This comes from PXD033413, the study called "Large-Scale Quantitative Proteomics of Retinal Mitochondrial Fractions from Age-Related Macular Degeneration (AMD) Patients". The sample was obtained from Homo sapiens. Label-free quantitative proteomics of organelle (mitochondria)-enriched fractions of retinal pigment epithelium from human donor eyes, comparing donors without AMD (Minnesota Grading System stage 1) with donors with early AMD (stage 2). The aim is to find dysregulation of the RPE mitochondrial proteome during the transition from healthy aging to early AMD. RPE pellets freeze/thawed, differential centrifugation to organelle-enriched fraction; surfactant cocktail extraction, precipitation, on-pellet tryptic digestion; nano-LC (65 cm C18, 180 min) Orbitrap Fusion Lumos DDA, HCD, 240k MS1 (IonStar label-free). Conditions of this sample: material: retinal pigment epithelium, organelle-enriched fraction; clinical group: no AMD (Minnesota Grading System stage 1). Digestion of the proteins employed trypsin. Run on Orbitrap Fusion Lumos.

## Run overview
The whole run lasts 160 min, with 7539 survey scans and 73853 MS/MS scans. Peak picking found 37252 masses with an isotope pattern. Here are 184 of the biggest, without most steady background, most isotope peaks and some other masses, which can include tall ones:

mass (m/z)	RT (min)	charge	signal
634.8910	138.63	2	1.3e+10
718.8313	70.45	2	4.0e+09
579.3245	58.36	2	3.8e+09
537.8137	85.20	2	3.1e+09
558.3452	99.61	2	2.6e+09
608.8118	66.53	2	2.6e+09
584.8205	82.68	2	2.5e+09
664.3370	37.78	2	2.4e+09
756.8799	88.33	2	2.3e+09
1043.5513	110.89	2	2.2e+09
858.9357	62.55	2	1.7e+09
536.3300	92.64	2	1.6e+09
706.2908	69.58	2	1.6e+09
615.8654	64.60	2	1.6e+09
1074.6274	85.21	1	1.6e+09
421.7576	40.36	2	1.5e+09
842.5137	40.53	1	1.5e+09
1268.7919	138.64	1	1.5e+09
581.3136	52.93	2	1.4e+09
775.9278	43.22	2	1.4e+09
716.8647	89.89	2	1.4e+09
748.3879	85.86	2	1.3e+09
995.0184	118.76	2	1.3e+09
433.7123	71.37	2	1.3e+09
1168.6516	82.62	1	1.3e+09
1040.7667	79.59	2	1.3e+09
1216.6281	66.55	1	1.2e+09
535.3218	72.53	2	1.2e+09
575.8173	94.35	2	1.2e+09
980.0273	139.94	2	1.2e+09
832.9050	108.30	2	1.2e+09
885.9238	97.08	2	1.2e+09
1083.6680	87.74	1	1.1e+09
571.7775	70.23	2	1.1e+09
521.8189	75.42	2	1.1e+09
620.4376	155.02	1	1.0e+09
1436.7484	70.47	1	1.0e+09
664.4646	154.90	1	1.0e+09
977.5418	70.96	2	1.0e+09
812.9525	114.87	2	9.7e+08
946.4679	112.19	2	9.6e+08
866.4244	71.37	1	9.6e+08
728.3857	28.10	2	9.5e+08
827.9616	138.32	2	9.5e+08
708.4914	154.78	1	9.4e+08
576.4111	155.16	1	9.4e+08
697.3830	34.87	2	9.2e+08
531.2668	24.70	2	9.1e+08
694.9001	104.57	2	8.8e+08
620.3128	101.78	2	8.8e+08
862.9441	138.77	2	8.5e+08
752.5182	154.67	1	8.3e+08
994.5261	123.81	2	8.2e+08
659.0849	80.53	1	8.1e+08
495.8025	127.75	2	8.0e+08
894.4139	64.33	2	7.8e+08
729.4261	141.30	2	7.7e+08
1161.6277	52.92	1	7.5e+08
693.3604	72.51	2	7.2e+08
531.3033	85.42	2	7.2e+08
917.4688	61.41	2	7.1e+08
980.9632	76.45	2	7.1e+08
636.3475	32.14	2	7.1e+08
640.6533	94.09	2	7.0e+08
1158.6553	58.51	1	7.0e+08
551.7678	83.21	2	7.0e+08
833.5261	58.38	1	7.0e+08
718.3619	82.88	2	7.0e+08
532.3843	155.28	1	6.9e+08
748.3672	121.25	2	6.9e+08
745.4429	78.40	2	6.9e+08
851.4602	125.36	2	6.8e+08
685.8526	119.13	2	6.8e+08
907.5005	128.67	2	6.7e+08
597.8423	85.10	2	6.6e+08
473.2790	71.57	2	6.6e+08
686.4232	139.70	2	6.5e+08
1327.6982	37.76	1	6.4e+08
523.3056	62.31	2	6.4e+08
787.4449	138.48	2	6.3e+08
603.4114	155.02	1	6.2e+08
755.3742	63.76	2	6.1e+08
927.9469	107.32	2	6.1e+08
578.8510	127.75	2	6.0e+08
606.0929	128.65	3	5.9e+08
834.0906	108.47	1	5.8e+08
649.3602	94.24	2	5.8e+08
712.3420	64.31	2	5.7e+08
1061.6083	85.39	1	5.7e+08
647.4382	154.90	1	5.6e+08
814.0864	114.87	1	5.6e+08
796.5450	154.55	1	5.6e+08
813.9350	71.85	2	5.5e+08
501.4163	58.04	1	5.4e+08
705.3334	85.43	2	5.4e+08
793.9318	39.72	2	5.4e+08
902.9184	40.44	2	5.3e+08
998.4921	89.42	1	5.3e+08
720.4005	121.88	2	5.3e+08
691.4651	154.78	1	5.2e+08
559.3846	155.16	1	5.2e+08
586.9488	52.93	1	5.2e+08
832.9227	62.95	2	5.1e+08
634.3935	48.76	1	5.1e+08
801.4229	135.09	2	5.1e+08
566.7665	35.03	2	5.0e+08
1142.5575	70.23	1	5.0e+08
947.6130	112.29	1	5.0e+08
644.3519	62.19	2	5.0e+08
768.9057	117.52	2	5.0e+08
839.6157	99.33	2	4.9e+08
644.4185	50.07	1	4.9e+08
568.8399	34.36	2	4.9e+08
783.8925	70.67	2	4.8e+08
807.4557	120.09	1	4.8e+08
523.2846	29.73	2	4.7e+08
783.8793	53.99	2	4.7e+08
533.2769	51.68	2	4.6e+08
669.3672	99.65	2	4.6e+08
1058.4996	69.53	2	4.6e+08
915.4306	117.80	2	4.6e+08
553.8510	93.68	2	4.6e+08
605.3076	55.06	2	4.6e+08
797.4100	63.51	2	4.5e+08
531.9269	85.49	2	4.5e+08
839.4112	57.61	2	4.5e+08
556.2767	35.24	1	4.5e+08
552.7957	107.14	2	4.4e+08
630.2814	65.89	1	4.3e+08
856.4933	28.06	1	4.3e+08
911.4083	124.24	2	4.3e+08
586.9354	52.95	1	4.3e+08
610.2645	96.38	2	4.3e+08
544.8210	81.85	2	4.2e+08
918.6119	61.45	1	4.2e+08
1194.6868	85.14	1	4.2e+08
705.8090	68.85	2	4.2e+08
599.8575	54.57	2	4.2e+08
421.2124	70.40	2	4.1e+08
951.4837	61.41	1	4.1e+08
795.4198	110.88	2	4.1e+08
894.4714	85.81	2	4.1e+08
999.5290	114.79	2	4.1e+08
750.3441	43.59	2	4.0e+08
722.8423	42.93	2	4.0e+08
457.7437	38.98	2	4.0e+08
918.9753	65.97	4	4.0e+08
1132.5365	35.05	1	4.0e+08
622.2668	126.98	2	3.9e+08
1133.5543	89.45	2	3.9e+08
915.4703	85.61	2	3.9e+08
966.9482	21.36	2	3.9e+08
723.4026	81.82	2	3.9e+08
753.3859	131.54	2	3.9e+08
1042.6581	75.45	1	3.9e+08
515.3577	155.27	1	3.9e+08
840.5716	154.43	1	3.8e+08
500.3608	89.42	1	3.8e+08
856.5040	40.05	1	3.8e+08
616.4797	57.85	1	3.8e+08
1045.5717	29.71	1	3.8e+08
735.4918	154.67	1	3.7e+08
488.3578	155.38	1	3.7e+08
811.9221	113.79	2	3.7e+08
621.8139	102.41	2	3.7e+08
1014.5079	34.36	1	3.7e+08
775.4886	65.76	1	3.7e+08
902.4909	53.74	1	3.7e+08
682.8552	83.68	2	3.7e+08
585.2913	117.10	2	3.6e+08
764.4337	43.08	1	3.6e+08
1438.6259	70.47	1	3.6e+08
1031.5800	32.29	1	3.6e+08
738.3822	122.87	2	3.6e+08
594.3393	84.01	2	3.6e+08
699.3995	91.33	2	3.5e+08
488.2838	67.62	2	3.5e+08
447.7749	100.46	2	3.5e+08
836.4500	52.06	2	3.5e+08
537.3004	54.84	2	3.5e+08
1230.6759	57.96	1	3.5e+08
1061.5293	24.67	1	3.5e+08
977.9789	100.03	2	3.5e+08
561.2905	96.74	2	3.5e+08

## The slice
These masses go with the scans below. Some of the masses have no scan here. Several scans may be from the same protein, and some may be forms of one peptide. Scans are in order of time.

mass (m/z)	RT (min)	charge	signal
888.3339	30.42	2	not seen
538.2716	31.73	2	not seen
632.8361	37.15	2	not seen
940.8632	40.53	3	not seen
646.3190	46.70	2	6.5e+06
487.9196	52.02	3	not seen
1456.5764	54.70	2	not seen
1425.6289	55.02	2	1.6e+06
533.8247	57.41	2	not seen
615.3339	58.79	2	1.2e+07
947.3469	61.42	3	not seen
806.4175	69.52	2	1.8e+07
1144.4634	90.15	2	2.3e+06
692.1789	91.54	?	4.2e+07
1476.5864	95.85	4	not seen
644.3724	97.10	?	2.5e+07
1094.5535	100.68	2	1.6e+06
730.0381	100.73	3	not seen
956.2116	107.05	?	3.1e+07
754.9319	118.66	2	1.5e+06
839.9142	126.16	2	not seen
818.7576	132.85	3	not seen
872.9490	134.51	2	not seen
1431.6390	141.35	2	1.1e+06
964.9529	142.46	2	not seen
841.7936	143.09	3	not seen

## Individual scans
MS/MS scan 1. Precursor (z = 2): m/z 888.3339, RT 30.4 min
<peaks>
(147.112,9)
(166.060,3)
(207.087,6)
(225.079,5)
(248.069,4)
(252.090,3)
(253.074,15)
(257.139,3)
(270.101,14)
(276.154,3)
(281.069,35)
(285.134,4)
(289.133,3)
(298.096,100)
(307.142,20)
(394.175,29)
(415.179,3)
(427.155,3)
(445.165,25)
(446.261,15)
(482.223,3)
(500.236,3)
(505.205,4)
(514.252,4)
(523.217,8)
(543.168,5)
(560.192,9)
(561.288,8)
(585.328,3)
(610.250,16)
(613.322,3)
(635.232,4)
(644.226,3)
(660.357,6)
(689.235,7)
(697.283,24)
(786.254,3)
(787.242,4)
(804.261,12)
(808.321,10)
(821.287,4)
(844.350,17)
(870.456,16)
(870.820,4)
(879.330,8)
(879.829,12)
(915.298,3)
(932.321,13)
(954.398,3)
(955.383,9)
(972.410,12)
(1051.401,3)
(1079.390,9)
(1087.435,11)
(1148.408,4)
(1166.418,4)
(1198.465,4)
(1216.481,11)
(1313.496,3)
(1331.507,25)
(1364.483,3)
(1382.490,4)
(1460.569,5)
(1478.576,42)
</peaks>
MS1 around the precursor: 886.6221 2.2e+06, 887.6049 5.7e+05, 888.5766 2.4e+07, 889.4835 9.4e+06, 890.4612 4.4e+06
Putative peptide: C(+57.02)HFDEDQFSSESC(+57.02)K
ID confidence: 99%
From: Integrin beta-8 (ITGB8, P26012)
Peak assignments: y1 at 147.112, y2 at 307.142, y3 at 394.175, y4 at 523.217, y5 at 610.250, y6 at 697.283, y7 at 844.350, y8 at 972.410, y9 at 1087.435, y10 at 1216.481, y11 at 1331.507, y12 at 1478.576, y13++ at 808.321, b2 at 298.096, b3 at 445.165, b4 at 560.192, b5 at 689.235, b6 at 804.261, b7 at 932.321, b8 at 1079.390, b9 at 1166.418, b11 at 1382.490, y2-H2O at 289.133, y4-H2O at 505.205, y8-H2O at 954.398, y8-NH3 at 955.383, y10-H2O at 1198.465, y11-H2O at 1313.496, y12-H2O at 1460.569, b3-H2O at 427.155, b6-H2O at 786.254, b7-NH3 at 915.298, b9-H2O at 1148.408, b11-H2O at 1364.483, a2 at 270.101, precursor-H2O++ at 879.330, precursor-NH3++ at 879.829, int. SC(+57.02) at 248.069, int. HF-CO at 257.139, int. HF at 285.134

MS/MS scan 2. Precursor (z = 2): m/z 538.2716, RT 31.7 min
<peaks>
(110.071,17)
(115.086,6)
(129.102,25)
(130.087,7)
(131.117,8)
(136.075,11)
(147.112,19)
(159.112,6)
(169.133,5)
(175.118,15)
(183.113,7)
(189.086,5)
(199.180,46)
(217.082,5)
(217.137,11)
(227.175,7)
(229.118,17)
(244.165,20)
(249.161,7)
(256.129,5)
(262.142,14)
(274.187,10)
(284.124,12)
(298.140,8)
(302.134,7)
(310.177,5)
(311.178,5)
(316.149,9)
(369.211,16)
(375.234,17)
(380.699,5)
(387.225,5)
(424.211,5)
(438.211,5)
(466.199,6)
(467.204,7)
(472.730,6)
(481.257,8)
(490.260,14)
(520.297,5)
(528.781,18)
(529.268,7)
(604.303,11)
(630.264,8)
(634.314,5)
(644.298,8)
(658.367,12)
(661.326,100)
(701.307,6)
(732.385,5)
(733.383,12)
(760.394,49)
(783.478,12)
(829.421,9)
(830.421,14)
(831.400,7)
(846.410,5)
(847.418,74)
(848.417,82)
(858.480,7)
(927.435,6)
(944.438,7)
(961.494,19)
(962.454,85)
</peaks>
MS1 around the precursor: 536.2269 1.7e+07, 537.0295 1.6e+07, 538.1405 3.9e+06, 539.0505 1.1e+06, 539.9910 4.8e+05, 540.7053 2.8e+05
Putative peptide: LN(+0.98)SVGNDLSR
ID confidence: 99%
From: Integrin beta-8 (ITGB8, P26012)
Peak assignments: y1 at 175.118, y3 at 375.234, y4 at 490.260, y5 at 604.303, y6 at 661.326, y7 at 760.394, y7++ at 380.699, y8 at 847.418, y8++ at 424.211, y9 at 962.454, b2 at 229.118, b3 at 316.149, b7 at 701.307, y6-NH3 at 644.298, y8-H2O at 829.421, y9-H2O at 944.438, b3-H2O at 298.140, precursor-H2O++ at 529.268, int. N(+0.98)SV-H2O at 284.124, int. N(+0.98)SV at 302.134

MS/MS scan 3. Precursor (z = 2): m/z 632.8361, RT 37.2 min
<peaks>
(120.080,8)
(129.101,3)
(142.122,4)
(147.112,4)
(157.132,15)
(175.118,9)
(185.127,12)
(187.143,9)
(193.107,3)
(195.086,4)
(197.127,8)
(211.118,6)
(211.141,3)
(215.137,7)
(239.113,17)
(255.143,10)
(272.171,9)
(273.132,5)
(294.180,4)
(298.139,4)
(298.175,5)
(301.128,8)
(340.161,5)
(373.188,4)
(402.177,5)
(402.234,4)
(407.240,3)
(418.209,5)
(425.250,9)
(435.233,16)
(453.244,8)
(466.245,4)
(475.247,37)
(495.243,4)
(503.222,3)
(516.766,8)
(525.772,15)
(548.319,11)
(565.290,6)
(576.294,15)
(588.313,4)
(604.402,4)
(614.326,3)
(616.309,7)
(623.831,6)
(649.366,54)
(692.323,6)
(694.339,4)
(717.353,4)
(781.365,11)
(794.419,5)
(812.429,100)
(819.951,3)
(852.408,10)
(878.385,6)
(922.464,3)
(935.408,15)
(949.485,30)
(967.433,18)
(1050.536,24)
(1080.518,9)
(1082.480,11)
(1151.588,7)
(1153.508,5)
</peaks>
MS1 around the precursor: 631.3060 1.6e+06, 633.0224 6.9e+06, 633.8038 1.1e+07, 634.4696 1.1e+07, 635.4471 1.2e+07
Putative peptide: ITTHYTIYPR
ID confidence: 99%
From: Electron transfer flavoprotein-ubiquinone oxidoreductase, mitochondrial (ETFDH, Q16134)
Peak assignments: y1 at 175.118, y2 at 272.171, y3 at 435.233, y4 at 548.319, y5 at 649.366, y6 at 812.429, y7 at 949.485, y7++ at 475.247, y8 at 1050.536, y8++ at 525.772, y9 at 1151.588, y9++ at 576.294, b2 at 215.137, b4 at 453.244, b5 at 616.309, b6 at 717.353, y2-NH3 at 255.143, y3-NH3 at 418.209, y6-H2O at 794.419, y7-H2O++ at 466.245, y8-H2O++ at 516.766, b2-H2O at 197.127, b3-H2O at 298.175, a2 at 187.143, a4 at 425.250, a5 at 588.313, precursor-H2O++ at 623.831, int. TH-CO at 211.118, int. TH at 239.113, int. HY-CO at 273.132, int. HY at 301.128, int. TTH at 340.161, int. THY at 402.177, int. TTHY at 503.222

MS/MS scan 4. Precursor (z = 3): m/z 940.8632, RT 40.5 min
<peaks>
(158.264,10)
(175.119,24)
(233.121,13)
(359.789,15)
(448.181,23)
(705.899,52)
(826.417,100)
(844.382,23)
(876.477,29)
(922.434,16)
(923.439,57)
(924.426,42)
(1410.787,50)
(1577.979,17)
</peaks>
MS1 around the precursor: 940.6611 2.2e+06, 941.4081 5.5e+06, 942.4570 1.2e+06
Putative peptide: QRLRQLENGTTLGQSPLGQIQLTIR
ID confidence: 60%
Alternatives: none of these, 40%
From: Extended synaptotagmin-2 (ESYT2, A0FGR8), if the peptide is right
Peak assignments: y1 at 175.119, b12 at 1410.787, b12++ at 705.899

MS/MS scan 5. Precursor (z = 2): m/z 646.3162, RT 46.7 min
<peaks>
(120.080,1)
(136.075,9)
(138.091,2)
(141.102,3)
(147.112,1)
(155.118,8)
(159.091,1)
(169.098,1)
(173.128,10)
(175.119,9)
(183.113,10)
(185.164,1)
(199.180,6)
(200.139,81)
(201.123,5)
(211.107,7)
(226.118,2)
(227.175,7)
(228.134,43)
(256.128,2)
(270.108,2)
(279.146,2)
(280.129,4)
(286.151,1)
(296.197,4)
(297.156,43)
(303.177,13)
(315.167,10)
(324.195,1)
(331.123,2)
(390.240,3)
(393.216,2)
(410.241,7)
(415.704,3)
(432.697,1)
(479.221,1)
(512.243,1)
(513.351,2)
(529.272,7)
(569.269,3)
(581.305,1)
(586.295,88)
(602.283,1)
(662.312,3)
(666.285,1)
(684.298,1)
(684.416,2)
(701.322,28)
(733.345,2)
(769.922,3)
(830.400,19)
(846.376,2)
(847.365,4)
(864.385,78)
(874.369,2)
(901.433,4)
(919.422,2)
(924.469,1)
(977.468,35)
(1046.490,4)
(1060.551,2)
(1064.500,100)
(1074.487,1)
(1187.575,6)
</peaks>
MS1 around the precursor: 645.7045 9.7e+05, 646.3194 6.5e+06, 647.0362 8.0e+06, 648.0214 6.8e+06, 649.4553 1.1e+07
Putative peptide: NLSIYDGPEQR
ID confidence: 99%
From: Electron transfer flavoprotein-ubiquinone oxidoreductase, mitochondrial (ETFDH, Q16134)
Peak assignments: y1 at 175.119, y2 at 303.177, y4 at 529.272, y5 at 586.295, y6 at 701.322, y7 at 864.385, y7++ at 432.697, y8 at 977.468, y9 at 1064.500, b2 at 228.134, b3 at 315.167, y2-NH3 at 286.151, y4-NH3 at 512.243, y5-NH3 at 569.269, y6-NH3 at 684.298, y7-H2O at 846.376, y7-NH3 at 847.365, y9-H2O at 1046.490, b2-NH3 at 211.107, b3-H2O at 297.156, b4-H2O at 410.241, a2 at 200.139, int. LS-CO at 173.128, int. LS-H2O at 183.113, int. LS at 201.123, int. DGP at 270.108, immonium Y at 136.075

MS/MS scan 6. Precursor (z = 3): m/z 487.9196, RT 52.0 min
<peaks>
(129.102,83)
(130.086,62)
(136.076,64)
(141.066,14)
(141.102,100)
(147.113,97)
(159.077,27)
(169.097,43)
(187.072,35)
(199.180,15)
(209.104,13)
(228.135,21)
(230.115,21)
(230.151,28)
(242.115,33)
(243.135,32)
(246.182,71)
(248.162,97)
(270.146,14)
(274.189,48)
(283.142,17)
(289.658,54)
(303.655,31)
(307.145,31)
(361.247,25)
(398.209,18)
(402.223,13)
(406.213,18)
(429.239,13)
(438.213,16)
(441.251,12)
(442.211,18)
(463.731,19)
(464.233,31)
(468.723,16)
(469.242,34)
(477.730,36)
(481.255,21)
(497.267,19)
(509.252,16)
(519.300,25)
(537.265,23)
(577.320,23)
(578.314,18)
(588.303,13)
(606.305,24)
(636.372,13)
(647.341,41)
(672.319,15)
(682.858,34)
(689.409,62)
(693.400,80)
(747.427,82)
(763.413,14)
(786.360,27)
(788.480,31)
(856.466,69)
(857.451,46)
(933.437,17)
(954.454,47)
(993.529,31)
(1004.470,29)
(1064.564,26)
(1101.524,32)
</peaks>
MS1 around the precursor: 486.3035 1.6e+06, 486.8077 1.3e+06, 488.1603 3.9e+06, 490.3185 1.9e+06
Putative peptide: PATQAHYGGAFLTK
ID confidence: 99%
From: Retinol dehydrogenase 5 (RDH5, Q92781)
Peak assignments: y1 at 147.113, y2 at 248.162, y3 at 361.247, y6 at 636.372, y7 at 693.400, y8 at 856.466, y9 at 993.529, y9++ at 497.267, y10 at 1064.564, y12++ at 647.341, y13++ at 682.858, b2 at 169.097, b3 at 270.146, b4 at 398.209, b5 at 469.242, b6 at 606.305, b6++ at 303.655, b9++ at 442.211, b10 at 954.454, b10++ at 477.730, b11 at 1101.524, y1-H2O at 129.102, y1-NH3 at 130.086, y2-H2O at 230.151, y11-NH3++ at 588.303, b10-H2O++ at 468.723, a2 at 141.102, a5 at 441.251, a6 at 578.314, int. AH at 209.104, int. TQ at 230.115, int. TQAH at 438.213, immonium Y at 136.076

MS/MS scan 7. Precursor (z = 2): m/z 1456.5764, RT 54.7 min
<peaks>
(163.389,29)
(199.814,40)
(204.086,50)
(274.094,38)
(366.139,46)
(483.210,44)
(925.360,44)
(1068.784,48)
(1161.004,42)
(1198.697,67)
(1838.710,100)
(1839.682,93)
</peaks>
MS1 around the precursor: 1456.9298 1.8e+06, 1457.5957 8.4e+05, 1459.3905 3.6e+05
Putative peptide: SC(+57.02)AC(+57.02)NPLGTIPGGNPC(+57.02)DSETGHC(+57.02)YC(+57.02)K
ID confidence: 60%
Alternatives: none of these, 40%
From: Laminin subunit beta-1 (LAMB1, P07942), if the peptide is right
Peak assignments: y7 at 925.360, y16 at 1838.710

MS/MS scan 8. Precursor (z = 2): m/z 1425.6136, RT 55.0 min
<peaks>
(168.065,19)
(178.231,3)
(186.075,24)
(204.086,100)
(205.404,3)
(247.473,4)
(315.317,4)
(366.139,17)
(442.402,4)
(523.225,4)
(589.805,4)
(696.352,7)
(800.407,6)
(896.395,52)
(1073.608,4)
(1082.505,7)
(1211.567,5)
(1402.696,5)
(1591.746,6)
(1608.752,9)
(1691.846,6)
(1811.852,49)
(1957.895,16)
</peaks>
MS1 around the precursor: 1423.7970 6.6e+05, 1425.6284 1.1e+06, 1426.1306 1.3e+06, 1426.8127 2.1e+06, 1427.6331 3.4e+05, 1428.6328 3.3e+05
Putative peptide: LVAN(+1241.45)ESVPFETSC(+57.02)R
ID confidence: 90%
From: Transmembrane prolyl 4-hydroxylase (P4HTM, Q9NXG6)
Peak assignments: y4 at 523.225, y7 at 896.395, y9 at 1082.505, b7-NH3 at 696.352, HexNAc-2H2O at 168.065, HexNAc-H2O at 186.075, HexNAc at 204.086, HexHexNAc at 366.139, Y0 at 1608.752, Y1 at 1811.852, Y1+Fuc at 1957.895

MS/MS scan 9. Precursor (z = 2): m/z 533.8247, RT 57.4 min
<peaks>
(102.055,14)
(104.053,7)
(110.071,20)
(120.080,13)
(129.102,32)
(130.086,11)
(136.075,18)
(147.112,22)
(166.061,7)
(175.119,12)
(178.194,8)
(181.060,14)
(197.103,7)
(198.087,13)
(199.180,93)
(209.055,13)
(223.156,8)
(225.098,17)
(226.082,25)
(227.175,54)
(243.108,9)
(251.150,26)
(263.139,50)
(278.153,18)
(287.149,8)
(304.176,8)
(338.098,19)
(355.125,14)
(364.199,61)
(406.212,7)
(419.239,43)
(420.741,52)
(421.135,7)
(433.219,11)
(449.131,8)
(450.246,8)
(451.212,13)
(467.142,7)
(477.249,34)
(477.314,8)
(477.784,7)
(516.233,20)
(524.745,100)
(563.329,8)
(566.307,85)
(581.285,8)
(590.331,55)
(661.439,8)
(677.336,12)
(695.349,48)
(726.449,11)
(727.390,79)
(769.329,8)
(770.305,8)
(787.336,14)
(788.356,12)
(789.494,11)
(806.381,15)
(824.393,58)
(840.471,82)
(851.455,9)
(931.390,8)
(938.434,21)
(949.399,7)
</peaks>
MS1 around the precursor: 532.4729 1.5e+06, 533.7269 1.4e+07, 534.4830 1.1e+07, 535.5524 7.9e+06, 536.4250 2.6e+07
Putative peptide: LIIHLAQMK
ID confidence: 99%
From: Transmembrane prolyl 4-hydroxylase (P4HTM, Q9NXG6)
Peak assignments: y1 at 147.112, y2 at 278.153, y3 at 406.212, y4 at 477.249, y5 at 590.331, y6 at 727.390, y6++ at 364.199, y7 at 840.471, y7++ at 420.741, b2 at 227.175, b4 at 477.314, b6 at 661.439, b7 at 789.494, y1-H2O at 129.102, y1-NH3 at 130.086, a2 at 199.180, int. IH-CO at 223.156, int. IH at 251.150, int. HLAQ at 450.246, immonium M at 104.053, immonium H at 110.071

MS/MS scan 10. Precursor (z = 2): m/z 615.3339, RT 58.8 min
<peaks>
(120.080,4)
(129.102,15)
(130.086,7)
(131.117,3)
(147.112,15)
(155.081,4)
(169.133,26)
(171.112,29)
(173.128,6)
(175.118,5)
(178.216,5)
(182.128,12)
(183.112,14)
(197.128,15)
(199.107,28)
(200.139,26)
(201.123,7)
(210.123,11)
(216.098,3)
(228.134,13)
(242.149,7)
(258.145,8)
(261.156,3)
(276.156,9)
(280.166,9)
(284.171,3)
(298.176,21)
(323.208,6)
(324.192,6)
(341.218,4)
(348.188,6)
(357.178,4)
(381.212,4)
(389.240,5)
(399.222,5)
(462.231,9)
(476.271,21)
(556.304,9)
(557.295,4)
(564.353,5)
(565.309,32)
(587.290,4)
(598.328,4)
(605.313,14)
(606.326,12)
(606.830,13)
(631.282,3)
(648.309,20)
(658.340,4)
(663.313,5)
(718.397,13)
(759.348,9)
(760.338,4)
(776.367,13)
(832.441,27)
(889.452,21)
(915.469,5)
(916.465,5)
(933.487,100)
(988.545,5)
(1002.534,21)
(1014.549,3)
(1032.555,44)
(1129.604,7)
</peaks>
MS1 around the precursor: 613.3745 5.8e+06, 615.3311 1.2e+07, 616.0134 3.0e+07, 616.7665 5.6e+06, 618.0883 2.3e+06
Putative peptide: QVILQWNSNK
ID confidence: 99%
From: Integrin beta-8 (ITGB8, P26012)
Peak assignments: y1 at 147.112, y2 at 261.156, y3 at 348.188, y4 at 462.231, y5 at 648.309, y6 at 776.367, y7 at 889.452, y8 at 1002.534, b2 at 228.134, b3 at 341.218, y1-H2O at 129.102, y1-NH3 at 130.086, y5-NH3 at 631.282, y6-NH3 at 759.348, b2-H2O at 210.123, b3-H2O at 323.208, b3-NH3 at 324.192, b5-H2O at 564.353, a2 at 200.139, precursor-H2O++ at 606.326, precursor-H2O++ isotope at 606.830

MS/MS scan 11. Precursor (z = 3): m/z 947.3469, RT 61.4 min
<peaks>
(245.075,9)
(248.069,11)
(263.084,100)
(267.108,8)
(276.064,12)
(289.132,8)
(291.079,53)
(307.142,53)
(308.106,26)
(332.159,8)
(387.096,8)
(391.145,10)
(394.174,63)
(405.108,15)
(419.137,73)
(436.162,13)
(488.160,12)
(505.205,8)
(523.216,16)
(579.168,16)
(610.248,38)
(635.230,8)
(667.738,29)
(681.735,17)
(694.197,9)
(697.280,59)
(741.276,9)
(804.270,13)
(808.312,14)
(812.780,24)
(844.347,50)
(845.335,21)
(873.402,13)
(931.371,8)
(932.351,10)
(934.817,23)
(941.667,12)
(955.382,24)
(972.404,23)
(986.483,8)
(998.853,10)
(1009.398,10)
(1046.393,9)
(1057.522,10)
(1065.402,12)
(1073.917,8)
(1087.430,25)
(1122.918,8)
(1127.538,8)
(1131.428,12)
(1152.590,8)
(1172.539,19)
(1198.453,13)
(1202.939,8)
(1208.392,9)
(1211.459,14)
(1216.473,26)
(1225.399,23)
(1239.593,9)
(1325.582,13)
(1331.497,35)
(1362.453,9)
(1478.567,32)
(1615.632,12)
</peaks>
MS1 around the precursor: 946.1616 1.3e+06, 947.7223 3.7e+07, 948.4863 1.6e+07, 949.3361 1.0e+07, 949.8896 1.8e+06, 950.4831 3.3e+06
Compared with scan 1, the neutral mass is about 1064.37 Da heavier. Shared peaks include scan 1's y6, y7, y8, y9, y10, y11, y12 and y13++. Shifted by that mass: that scan's b2 to 1362.453 (b10 here).
Putative peptide: C(+57.02)FQ(-17.03)C(+57.02)DENKC(+57.02)HFDEDQFSSESC(+57.02)K
ID confidence: 65%
Alternatives: C(+57.02)FQC(+57.02)DEN(-17.03)KC(+57.02)HFDEDQFSSESC(+57.02)K, 5%; none of these, 30%
The site of the modification is ambiguous.
From: Integrin beta-8 (ITGB8, P26012), if the peptide is right
Peak assignments, taking the likeliest candidate: y2 at 307.142, y3 at 394.174, y4 at 523.216, y5 at 610.248, y6 at 697.280, y7 at 844.347, y8 at 972.404, y9 at 1087.430, y10 at 1216.473, y11 at 1331.497, y12 at 1478.567, y13 at 1615.632, y13++ at 808.312, y16++ at 1009.398, y17++ at 1073.917, y18++ at 1131.428, y19++ at 1211.459, b2 at 308.106, b3 at 419.137, b4 at 579.168, b5 at 694.197, b9 at 1225.399, b10 at 1362.453, b10++ at 681.735, b12++ at 812.780, b14++ at 934.817, b15++ at 998.853, y2-H2O at 289.132, y4-H2O at 505.205, y8-NH3 at 955.382, y10-H2O at 1198.453, y17-NH3++ at 1065.402, y18-NH3++ at 1122.918, y19-NH3++ at 1202.939, b12-NH3++ at 804.270, a3 at 391.145, precursor-NH3+++ at 941.667, int. DE at 245.075, int. SC(+57.02) at 248.069, int. C(+57.02)D at 276.064, int. Q(-17.03)C(+57.02)D at 387.096, int. C(+57.02)DE at 405.108, int. DEDQ at 488.160

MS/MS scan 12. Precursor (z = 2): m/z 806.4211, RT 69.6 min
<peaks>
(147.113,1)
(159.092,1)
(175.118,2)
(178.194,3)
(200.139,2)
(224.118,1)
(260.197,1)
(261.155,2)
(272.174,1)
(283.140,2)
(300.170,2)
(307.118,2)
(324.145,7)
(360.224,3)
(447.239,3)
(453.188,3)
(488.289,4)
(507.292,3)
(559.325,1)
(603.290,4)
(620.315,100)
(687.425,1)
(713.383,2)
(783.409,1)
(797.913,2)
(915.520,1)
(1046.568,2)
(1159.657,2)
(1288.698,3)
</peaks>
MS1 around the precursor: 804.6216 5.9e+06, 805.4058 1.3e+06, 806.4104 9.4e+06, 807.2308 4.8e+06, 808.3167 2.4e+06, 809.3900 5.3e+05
Putative peptide: WAFTPLHEAAQKGR
ID confidence: 90%
From: Poly [ADP-ribose] polymerase tankyrase-1 (TNKS, O95271) (or a close relative)
Peak assignments: y1 at 175.118, y4 at 488.289, y5 at 559.325, y13++ at 713.383, b5 at 603.290, precursor-NH3++ at 797.913, immonium W at 159.092

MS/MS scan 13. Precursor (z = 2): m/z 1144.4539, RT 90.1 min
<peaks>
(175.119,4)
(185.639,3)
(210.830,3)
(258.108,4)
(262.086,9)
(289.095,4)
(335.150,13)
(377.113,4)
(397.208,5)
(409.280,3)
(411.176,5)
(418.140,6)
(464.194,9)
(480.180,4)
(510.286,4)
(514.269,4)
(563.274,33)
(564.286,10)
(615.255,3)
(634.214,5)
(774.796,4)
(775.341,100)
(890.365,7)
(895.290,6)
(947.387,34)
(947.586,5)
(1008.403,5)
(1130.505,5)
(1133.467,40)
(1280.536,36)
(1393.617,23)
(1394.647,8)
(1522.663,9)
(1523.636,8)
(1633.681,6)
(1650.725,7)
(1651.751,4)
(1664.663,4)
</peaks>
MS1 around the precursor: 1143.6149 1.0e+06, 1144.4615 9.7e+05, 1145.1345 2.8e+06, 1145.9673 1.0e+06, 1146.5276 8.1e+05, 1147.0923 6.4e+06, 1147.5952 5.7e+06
Putative peptide: TC(+57.02)SEC(+57.02)QELFWGDPDVEC(+57.02)R
ID confidence: 99%
From: Laminin subunit beta-1 (LAMB1, P07942)
Peak assignments: y1 at 175.119, y2 at 335.150, y3 at 464.194, y6 at 775.341, y7 at 890.365, y8 at 947.387, y9 at 1133.467, y10 at 1280.536, y11 at 1393.617, y12 at 1522.663, y13 at 1650.725, b2 at 262.086, b7 at 895.290, y13-NH3 at 1633.681, int. QE at 258.108, int. C(+57.02)Q at 289.095, int. C(+57.02)SE at 377.113, int. EC(+57.02)Q at 418.140

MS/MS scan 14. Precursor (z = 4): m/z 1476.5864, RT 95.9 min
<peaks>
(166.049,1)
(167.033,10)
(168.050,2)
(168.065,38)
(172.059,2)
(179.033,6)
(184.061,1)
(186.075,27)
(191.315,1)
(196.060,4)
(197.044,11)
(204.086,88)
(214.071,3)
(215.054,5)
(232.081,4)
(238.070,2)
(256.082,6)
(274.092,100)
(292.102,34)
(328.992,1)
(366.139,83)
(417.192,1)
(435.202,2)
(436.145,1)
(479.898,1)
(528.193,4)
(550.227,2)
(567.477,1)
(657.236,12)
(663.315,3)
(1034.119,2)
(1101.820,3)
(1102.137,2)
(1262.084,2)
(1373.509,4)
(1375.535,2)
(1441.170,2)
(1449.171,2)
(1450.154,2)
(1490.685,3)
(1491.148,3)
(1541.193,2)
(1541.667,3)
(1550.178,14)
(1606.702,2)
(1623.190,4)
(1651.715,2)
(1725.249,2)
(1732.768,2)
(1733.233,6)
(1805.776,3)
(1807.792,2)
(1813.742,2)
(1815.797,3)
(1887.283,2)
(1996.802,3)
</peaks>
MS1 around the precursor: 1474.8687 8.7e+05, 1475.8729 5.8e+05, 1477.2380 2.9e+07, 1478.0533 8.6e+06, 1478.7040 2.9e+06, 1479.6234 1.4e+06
Putative peptide: not identified

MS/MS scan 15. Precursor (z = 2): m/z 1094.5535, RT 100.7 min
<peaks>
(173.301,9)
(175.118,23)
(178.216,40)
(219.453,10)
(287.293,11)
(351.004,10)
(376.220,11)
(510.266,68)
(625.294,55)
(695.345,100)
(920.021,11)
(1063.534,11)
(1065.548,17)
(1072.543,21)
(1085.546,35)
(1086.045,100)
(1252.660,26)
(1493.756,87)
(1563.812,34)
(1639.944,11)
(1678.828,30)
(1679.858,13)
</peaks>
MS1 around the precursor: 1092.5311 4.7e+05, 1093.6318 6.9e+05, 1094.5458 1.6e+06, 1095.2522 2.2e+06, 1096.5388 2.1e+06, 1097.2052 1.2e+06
Putative peptide: RPTPQDSPIFLPVDDTSFR
ID confidence: 90%
From: Fatty acid synthase (FASN, P49327)
Peak assignments: y1 at 175.118, y4 at 510.266, y5 at 625.294, y13 at 1493.756, b6 at 695.345, b11 at 1252.660, b14 at 1563.812, b15 at 1678.828, precursor-H2O++ at 1085.546, precursor-NH3++ at 1086.045

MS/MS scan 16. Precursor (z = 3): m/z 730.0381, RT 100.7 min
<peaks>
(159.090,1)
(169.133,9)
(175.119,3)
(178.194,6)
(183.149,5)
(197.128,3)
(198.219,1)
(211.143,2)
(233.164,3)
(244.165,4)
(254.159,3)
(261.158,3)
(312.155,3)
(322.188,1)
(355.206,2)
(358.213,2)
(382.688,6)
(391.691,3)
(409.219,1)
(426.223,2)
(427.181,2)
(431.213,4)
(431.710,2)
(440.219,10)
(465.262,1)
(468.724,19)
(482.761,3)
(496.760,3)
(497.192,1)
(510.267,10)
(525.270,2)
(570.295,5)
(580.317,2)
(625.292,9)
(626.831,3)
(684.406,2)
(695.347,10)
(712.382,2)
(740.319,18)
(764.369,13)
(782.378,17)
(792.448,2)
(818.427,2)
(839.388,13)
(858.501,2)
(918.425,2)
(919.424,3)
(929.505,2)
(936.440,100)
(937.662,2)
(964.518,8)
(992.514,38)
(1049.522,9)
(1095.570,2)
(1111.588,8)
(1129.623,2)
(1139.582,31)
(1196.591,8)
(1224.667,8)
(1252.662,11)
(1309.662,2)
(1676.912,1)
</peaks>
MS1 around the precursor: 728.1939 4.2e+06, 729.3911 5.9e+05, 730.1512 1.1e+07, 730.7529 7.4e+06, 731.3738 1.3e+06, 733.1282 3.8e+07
Same neutral mass as scan 15, in a different charge state and at about the same time. Recurring here: scan 15's b6, b11, y1, y4 and y5.
Putative peptide: RPTPQDSPIFLPVDDTSFR
ID confidence: 99%
From: Fatty acid synthase (FASN, P49327)
Peak assignments: y1 at 175.119, y2 at 322.188, y3 at 409.219, y4 at 510.267, y5 at 625.292, y6 at 740.319, y7 at 839.388, y8 at 936.440, y8++ at 468.724, y9 at 1049.522, y9++ at 525.270, y10 at 1196.591, b2 at 254.159, b3 at 355.206, b5 at 580.317, b6 at 695.347, b7 at 782.378, b7++ at 391.691, b8++ at 440.219, b9 at 992.514, b9++ at 496.760, b10 at 1139.582, b10++ at 570.295, b11 at 1252.662, b11++ at 626.831, y8-H2O at 918.425, b7-H2O at 764.369, b7-H2O++ at 382.688, b8-H2O++ at 431.213, b8-NH3++ at 431.710, a9 at 964.518, a10 at 1111.588, a11 at 1224.667, int. PV-CO at 169.133, int. PI-CO at 183.149, int. PV at 197.128, int. PI at 211.143, int. IF-CO at 233.164, int. IF at 261.158, int. PVD at 312.155, int. PIF at 358.213, int. PVDD at 427.181

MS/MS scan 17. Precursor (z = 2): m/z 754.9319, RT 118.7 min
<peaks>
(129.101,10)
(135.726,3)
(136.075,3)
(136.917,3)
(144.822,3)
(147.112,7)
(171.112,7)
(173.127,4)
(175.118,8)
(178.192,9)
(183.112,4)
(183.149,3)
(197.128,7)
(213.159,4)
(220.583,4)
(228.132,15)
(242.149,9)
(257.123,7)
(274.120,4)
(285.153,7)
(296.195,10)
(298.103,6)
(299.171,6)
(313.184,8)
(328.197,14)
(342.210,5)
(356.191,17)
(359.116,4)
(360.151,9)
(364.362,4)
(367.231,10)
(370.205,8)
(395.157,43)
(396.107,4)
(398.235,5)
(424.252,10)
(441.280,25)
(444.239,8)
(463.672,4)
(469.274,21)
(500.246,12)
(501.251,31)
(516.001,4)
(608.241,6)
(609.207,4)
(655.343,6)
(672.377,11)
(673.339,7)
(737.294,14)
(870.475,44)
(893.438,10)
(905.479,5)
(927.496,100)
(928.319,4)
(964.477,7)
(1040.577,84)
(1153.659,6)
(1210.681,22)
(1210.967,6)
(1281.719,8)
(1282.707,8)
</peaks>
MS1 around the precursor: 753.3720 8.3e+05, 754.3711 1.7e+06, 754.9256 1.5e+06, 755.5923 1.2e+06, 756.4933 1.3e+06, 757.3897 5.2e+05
Putative peptide: AGVAGIIGPTPWLTR
ID confidence: 99%
From: Retinol dehydrogenase 5 (RDH5, Q92781)
Peak assignments: y1 at 175.118, y5 at 672.377, y7 at 870.475, y8 at 927.496, y9 at 1040.577, y10 at 1153.659, y11 at 1210.681, y12 at 1281.719, b3 at 228.132, b4 at 299.171, b5 at 356.191, b6 at 469.274, y5-NH3 at 655.343, a5 at 328.197, a6 at 441.280, int. VA at 171.112, int. AGI at 242.149, int. GVAG at 285.153

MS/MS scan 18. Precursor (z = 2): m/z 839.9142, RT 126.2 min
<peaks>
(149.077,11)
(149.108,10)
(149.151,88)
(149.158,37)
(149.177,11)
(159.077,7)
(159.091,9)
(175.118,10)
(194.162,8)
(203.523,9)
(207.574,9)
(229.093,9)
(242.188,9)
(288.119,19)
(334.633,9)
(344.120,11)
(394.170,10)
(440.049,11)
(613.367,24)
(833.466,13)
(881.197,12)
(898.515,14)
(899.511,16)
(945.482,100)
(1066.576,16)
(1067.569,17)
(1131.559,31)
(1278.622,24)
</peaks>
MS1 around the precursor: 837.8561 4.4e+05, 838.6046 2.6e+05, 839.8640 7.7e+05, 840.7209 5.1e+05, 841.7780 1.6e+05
Putative peptide: SAELFWPSMASLPSR
ID confidence: 90%
From: Angiomotin-like protein 1 (AMOTL1, Q8IY63)
Peak assignments: y1 at 175.118, y9 at 945.482, y10 at 1131.559, y11 at 1278.622, b2 at 159.077, b3 at 288.119, immonium W at 159.091

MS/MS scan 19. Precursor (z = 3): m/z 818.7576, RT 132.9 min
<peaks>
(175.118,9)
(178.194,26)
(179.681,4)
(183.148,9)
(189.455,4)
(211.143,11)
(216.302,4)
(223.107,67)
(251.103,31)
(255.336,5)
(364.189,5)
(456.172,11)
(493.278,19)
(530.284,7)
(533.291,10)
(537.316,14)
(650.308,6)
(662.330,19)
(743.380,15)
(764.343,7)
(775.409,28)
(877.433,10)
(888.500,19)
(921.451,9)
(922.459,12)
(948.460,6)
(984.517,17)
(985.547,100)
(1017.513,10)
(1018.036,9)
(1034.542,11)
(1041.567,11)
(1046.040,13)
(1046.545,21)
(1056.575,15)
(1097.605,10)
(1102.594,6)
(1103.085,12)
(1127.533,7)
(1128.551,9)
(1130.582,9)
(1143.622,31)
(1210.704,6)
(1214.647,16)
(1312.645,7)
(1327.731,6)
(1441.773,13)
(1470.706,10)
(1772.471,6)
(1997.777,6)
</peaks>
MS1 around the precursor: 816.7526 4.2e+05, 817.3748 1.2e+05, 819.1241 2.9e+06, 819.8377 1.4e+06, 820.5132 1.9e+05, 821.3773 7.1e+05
Putative peptide: SYLGPQMHVNLASAPLLEQVMR
ID confidence: 99%
From: Sterol 26-hydroxylase, mitochondrial (CYP27A1, Q02318)
Peak assignments: y1 at 175.118, y4 at 533.291, y5 at 662.330, y6 at 775.409, y7 at 888.500, y8 at 985.547, y8++ at 493.278, y9 at 1056.575, y10 at 1143.622, y11 at 1214.647, y12 at 1327.731, y13 at 1441.773, y19++ at 1046.040, y20++ at 1102.594, b2 at 251.103, b3 at 364.189, b10 at 1127.533, a2 at 223.107, int. PL-CO at 183.148, int. PL at 211.143, y19++ isotope at 1046.545

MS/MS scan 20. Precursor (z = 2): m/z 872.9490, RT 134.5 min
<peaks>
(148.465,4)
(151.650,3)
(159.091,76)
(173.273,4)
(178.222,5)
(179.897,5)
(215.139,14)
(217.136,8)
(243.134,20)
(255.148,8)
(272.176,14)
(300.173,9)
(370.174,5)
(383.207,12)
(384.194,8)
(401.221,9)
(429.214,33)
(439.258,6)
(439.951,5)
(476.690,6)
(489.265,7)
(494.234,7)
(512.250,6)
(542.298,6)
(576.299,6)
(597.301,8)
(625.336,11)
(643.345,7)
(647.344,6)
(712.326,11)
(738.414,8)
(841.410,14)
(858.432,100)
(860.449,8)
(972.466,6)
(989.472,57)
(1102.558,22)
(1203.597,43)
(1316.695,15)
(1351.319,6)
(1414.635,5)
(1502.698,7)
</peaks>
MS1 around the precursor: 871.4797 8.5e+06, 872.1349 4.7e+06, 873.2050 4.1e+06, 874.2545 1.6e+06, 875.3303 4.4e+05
Putative peptide: LEWLTLMPNASNLDK
ID confidence: 99%
From: Extended synaptotagmin-2 (ESYT2, A0FGR8)
Peak assignments: y4 at 489.265, y5 at 576.299, y8 at 858.432, y9 at 989.472, y10 at 1102.558, y11 at 1203.597, y12 at 1316.695, b2 at 243.134, b3 at 429.214, b4 at 542.298, b5 at 643.345, y8-NH3 at 841.410, b5-H2O at 625.336, b6-H2O at 738.414, a2 at 215.139, a3 at 401.221, int. WL-CO at 272.176, int. WL at 300.173, int. PNAS at 370.174, int. PNASNL at 597.301, immonium W at 159.091

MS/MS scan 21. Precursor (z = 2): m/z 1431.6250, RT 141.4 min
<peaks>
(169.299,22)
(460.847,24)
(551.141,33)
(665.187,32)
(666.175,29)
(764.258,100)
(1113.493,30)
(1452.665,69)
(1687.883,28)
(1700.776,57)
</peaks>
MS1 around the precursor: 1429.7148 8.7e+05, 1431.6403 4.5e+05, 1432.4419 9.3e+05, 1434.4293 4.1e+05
Putative peptide: C(+39.99)DYENVPTTVFTPLEYGAC(+57.02)GLSEEK
ID confidence: 35%
Alternatives: none of these, 65%
From: Thioredoxin reductase 1, cytoplasmic (TXNRD1, Q16881), if the peptide is right
Peak assignments: y10 at 1113.493, y13 at 1452.665, y15 at 1700.776, b4 at 551.141, b5 at 665.187, b6 at 764.258

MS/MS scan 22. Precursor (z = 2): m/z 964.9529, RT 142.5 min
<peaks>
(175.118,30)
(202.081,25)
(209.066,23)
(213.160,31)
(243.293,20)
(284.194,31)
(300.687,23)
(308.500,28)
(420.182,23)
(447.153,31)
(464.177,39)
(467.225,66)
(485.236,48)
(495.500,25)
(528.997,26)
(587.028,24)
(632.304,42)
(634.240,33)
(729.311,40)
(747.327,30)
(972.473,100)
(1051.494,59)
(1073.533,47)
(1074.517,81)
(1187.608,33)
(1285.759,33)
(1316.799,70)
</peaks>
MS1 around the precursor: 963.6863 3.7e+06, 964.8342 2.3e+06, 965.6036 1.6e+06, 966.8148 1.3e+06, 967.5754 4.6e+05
Putative peptide: unassigned

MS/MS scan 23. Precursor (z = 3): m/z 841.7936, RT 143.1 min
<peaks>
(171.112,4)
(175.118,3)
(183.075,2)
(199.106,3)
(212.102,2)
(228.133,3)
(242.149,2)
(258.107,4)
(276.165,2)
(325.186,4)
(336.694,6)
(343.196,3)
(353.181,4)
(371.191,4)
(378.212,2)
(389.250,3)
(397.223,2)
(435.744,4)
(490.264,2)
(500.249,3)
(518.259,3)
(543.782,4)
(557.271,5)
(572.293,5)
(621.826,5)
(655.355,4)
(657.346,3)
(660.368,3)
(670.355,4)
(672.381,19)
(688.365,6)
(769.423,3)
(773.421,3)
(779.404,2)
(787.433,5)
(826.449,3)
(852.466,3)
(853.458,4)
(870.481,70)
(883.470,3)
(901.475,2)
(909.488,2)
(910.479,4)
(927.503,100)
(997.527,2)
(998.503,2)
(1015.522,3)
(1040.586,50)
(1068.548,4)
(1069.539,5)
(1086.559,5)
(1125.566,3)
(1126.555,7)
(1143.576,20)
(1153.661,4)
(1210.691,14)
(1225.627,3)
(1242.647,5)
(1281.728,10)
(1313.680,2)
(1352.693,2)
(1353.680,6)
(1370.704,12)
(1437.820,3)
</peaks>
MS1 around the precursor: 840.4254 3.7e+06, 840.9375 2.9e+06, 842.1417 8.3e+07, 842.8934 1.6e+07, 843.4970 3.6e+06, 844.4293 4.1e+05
Against scan 17, this peptide measures about 1014.51 Da heavier. Recurring here: scan 17's y1, y5, y7, y8, y9, y10, y11 and y12. Moved by the same mass: that scan's b3 to 1242.647 (b13 here), b4 to 1313.680 (b14 here), b5 to 1370.704 (b15 here).
Putative peptide: EAGLFGLVNNAGVAGIIGPTPWLTR
ID confidence: 99%
From: Retinol dehydrogenase 5 (RDH5, Q92781)
Peak assignments: y1 at 175.118, y2 at 276.165, y3 at 389.250, y5 at 672.381, y5++ at 336.694, y6 at 773.421, y7 at 870.481, y7++ at 435.744, y8 at 927.503, y9 at 1040.586, y10 at 1153.661, y11 at 1210.691, y12 at 1281.728, y14 at 1437.820, b3 at 258.107, b4 at 371.191, b5 at 518.259, b7 at 688.365, b8 at 787.433, b9 at 901.475, b10 at 1015.522, b11 at 1086.559, b12 at 1143.576, b13 at 1242.647, b14 at 1313.680, b15 at 1370.704, y5-NH3 at 655.355, y6-H2O++ at 378.212, y7-H2O at 852.466, y7-NH3 at 853.458, y8-H2O at 909.488, y8-NH3 at 910.479, b2-H2O at 183.075, b4-H2O at 353.181, b5-H2O at 500.249, b6-H2O at 557.271, b7-H2O at 670.355, b8-H2O at 769.423, b9-H2O at 883.470, b11-H2O at 1068.548, b12-H2O at 1125.566, b12-NH3 at 1126.555, b13-NH3 at 1225.627, b15-H2O at 1352.693, b15-NH3 at 1353.680, a4 at 343.196, a5 at 490.264, a7 at 660.368, int. GL at 171.112, int. PT at 199.106, int. AGV at 228.133, int. AGL at 242.149, int. PWL at 397.223

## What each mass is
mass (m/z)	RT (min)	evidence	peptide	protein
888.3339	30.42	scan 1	C(+57.02)HFDEDQFSSESC(+57.02)K	ITGB8
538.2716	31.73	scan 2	LN(+0.98)SVGNDLSR	ITGB8
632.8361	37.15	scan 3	ITTHYTIYPR	ETFDH
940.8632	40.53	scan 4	QRLRQLENGTTLGQSPLGQIQLTIR (uncertain)	ESYT2, if the peptide is right
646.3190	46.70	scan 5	NLSIYDGPEQR	ETFDH
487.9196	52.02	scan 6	PATQAHYGGAFLTK	RDH5
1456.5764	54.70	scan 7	SC(+57.02)AC(+57.02)NPLGTIPGGNPC(+57.02)DSETGHC(+57.02)YC(+57.02)K (uncertain)	LAMB1, if the peptide is right
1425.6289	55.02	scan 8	LVAN(+1241.45)ESVPFETSC(+57.02)R	P4HTM
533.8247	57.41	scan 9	LIIHLAQMK	P4HTM
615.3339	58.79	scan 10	QVILQWNSNK	ITGB8
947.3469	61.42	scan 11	C(+57.02)FQ(-17.03)C(+57.02)DENKC(+57.02)HFDEDQFSSESC(+57.02)K (uncertain)	ITGB8, if the peptide is right
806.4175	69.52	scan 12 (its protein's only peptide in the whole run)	WAFTPLHEAAQKGR	TNKS (or a close relative) (rests on one peptide)
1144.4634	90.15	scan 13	TC(+57.02)SEC(+57.02)QELFWGDPDVEC(+57.02)R	LAMB1
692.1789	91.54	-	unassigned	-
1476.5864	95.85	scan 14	unassigned	-
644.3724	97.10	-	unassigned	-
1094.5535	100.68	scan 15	RPTPQDSPIFLPVDDTSFR	FASN
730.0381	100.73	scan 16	RPTPQDSPIFLPVDDTSFR	FASN
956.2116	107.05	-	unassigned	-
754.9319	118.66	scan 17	AGVAGIIGPTPWLTR	RDH5
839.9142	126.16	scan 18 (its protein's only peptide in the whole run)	SAELFWPSMASLPSR	AMOTL1 (rests on one peptide)
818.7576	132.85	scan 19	SYLGPQMHVNLASAPLLEQVMR	CYP27A1
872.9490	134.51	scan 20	LEWLTLMPNASNLDK	ESYT2
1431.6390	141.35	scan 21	C(+39.99)DYENVPTTVFTPLEYGAC(+57.02)GLSEEK (only a guess)	TXNRD1, if the peptide is right
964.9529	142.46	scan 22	unassigned	-
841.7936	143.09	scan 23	EAGLFGLVNNAGVAGIIGPTPWLTR	RDH5

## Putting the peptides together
- Scans 1, 2 and 10: 3 peptides of Integrin beta-8 (ITGB8, P26012). These scans cover residues 166-175, 499-512 and 706-715 of its 769 residues. Scan 11 may belong here too.
- Scans 3 and 5: 2 peptides of Electron transfer flavoprotein-ubiquinone oxidoreductase, mitochondrial (ETFDH, Q16134). These scans cover residues 42-51 and 549-559 of its 617 residues.
- Scans 6, 17 and 23: 3 peptides of Retinol dehydrogenase 5 (RDH5, Q92781). These scans cover residues 102-126 and 231-244 of its 318 residues.
- Scans 8 and 9: 2 peptides of Transmembrane prolyl 4-hydroxylase (P4HTM, Q9NXG6). These scans cover residues 158-166 and 345-358 of its 502 residues.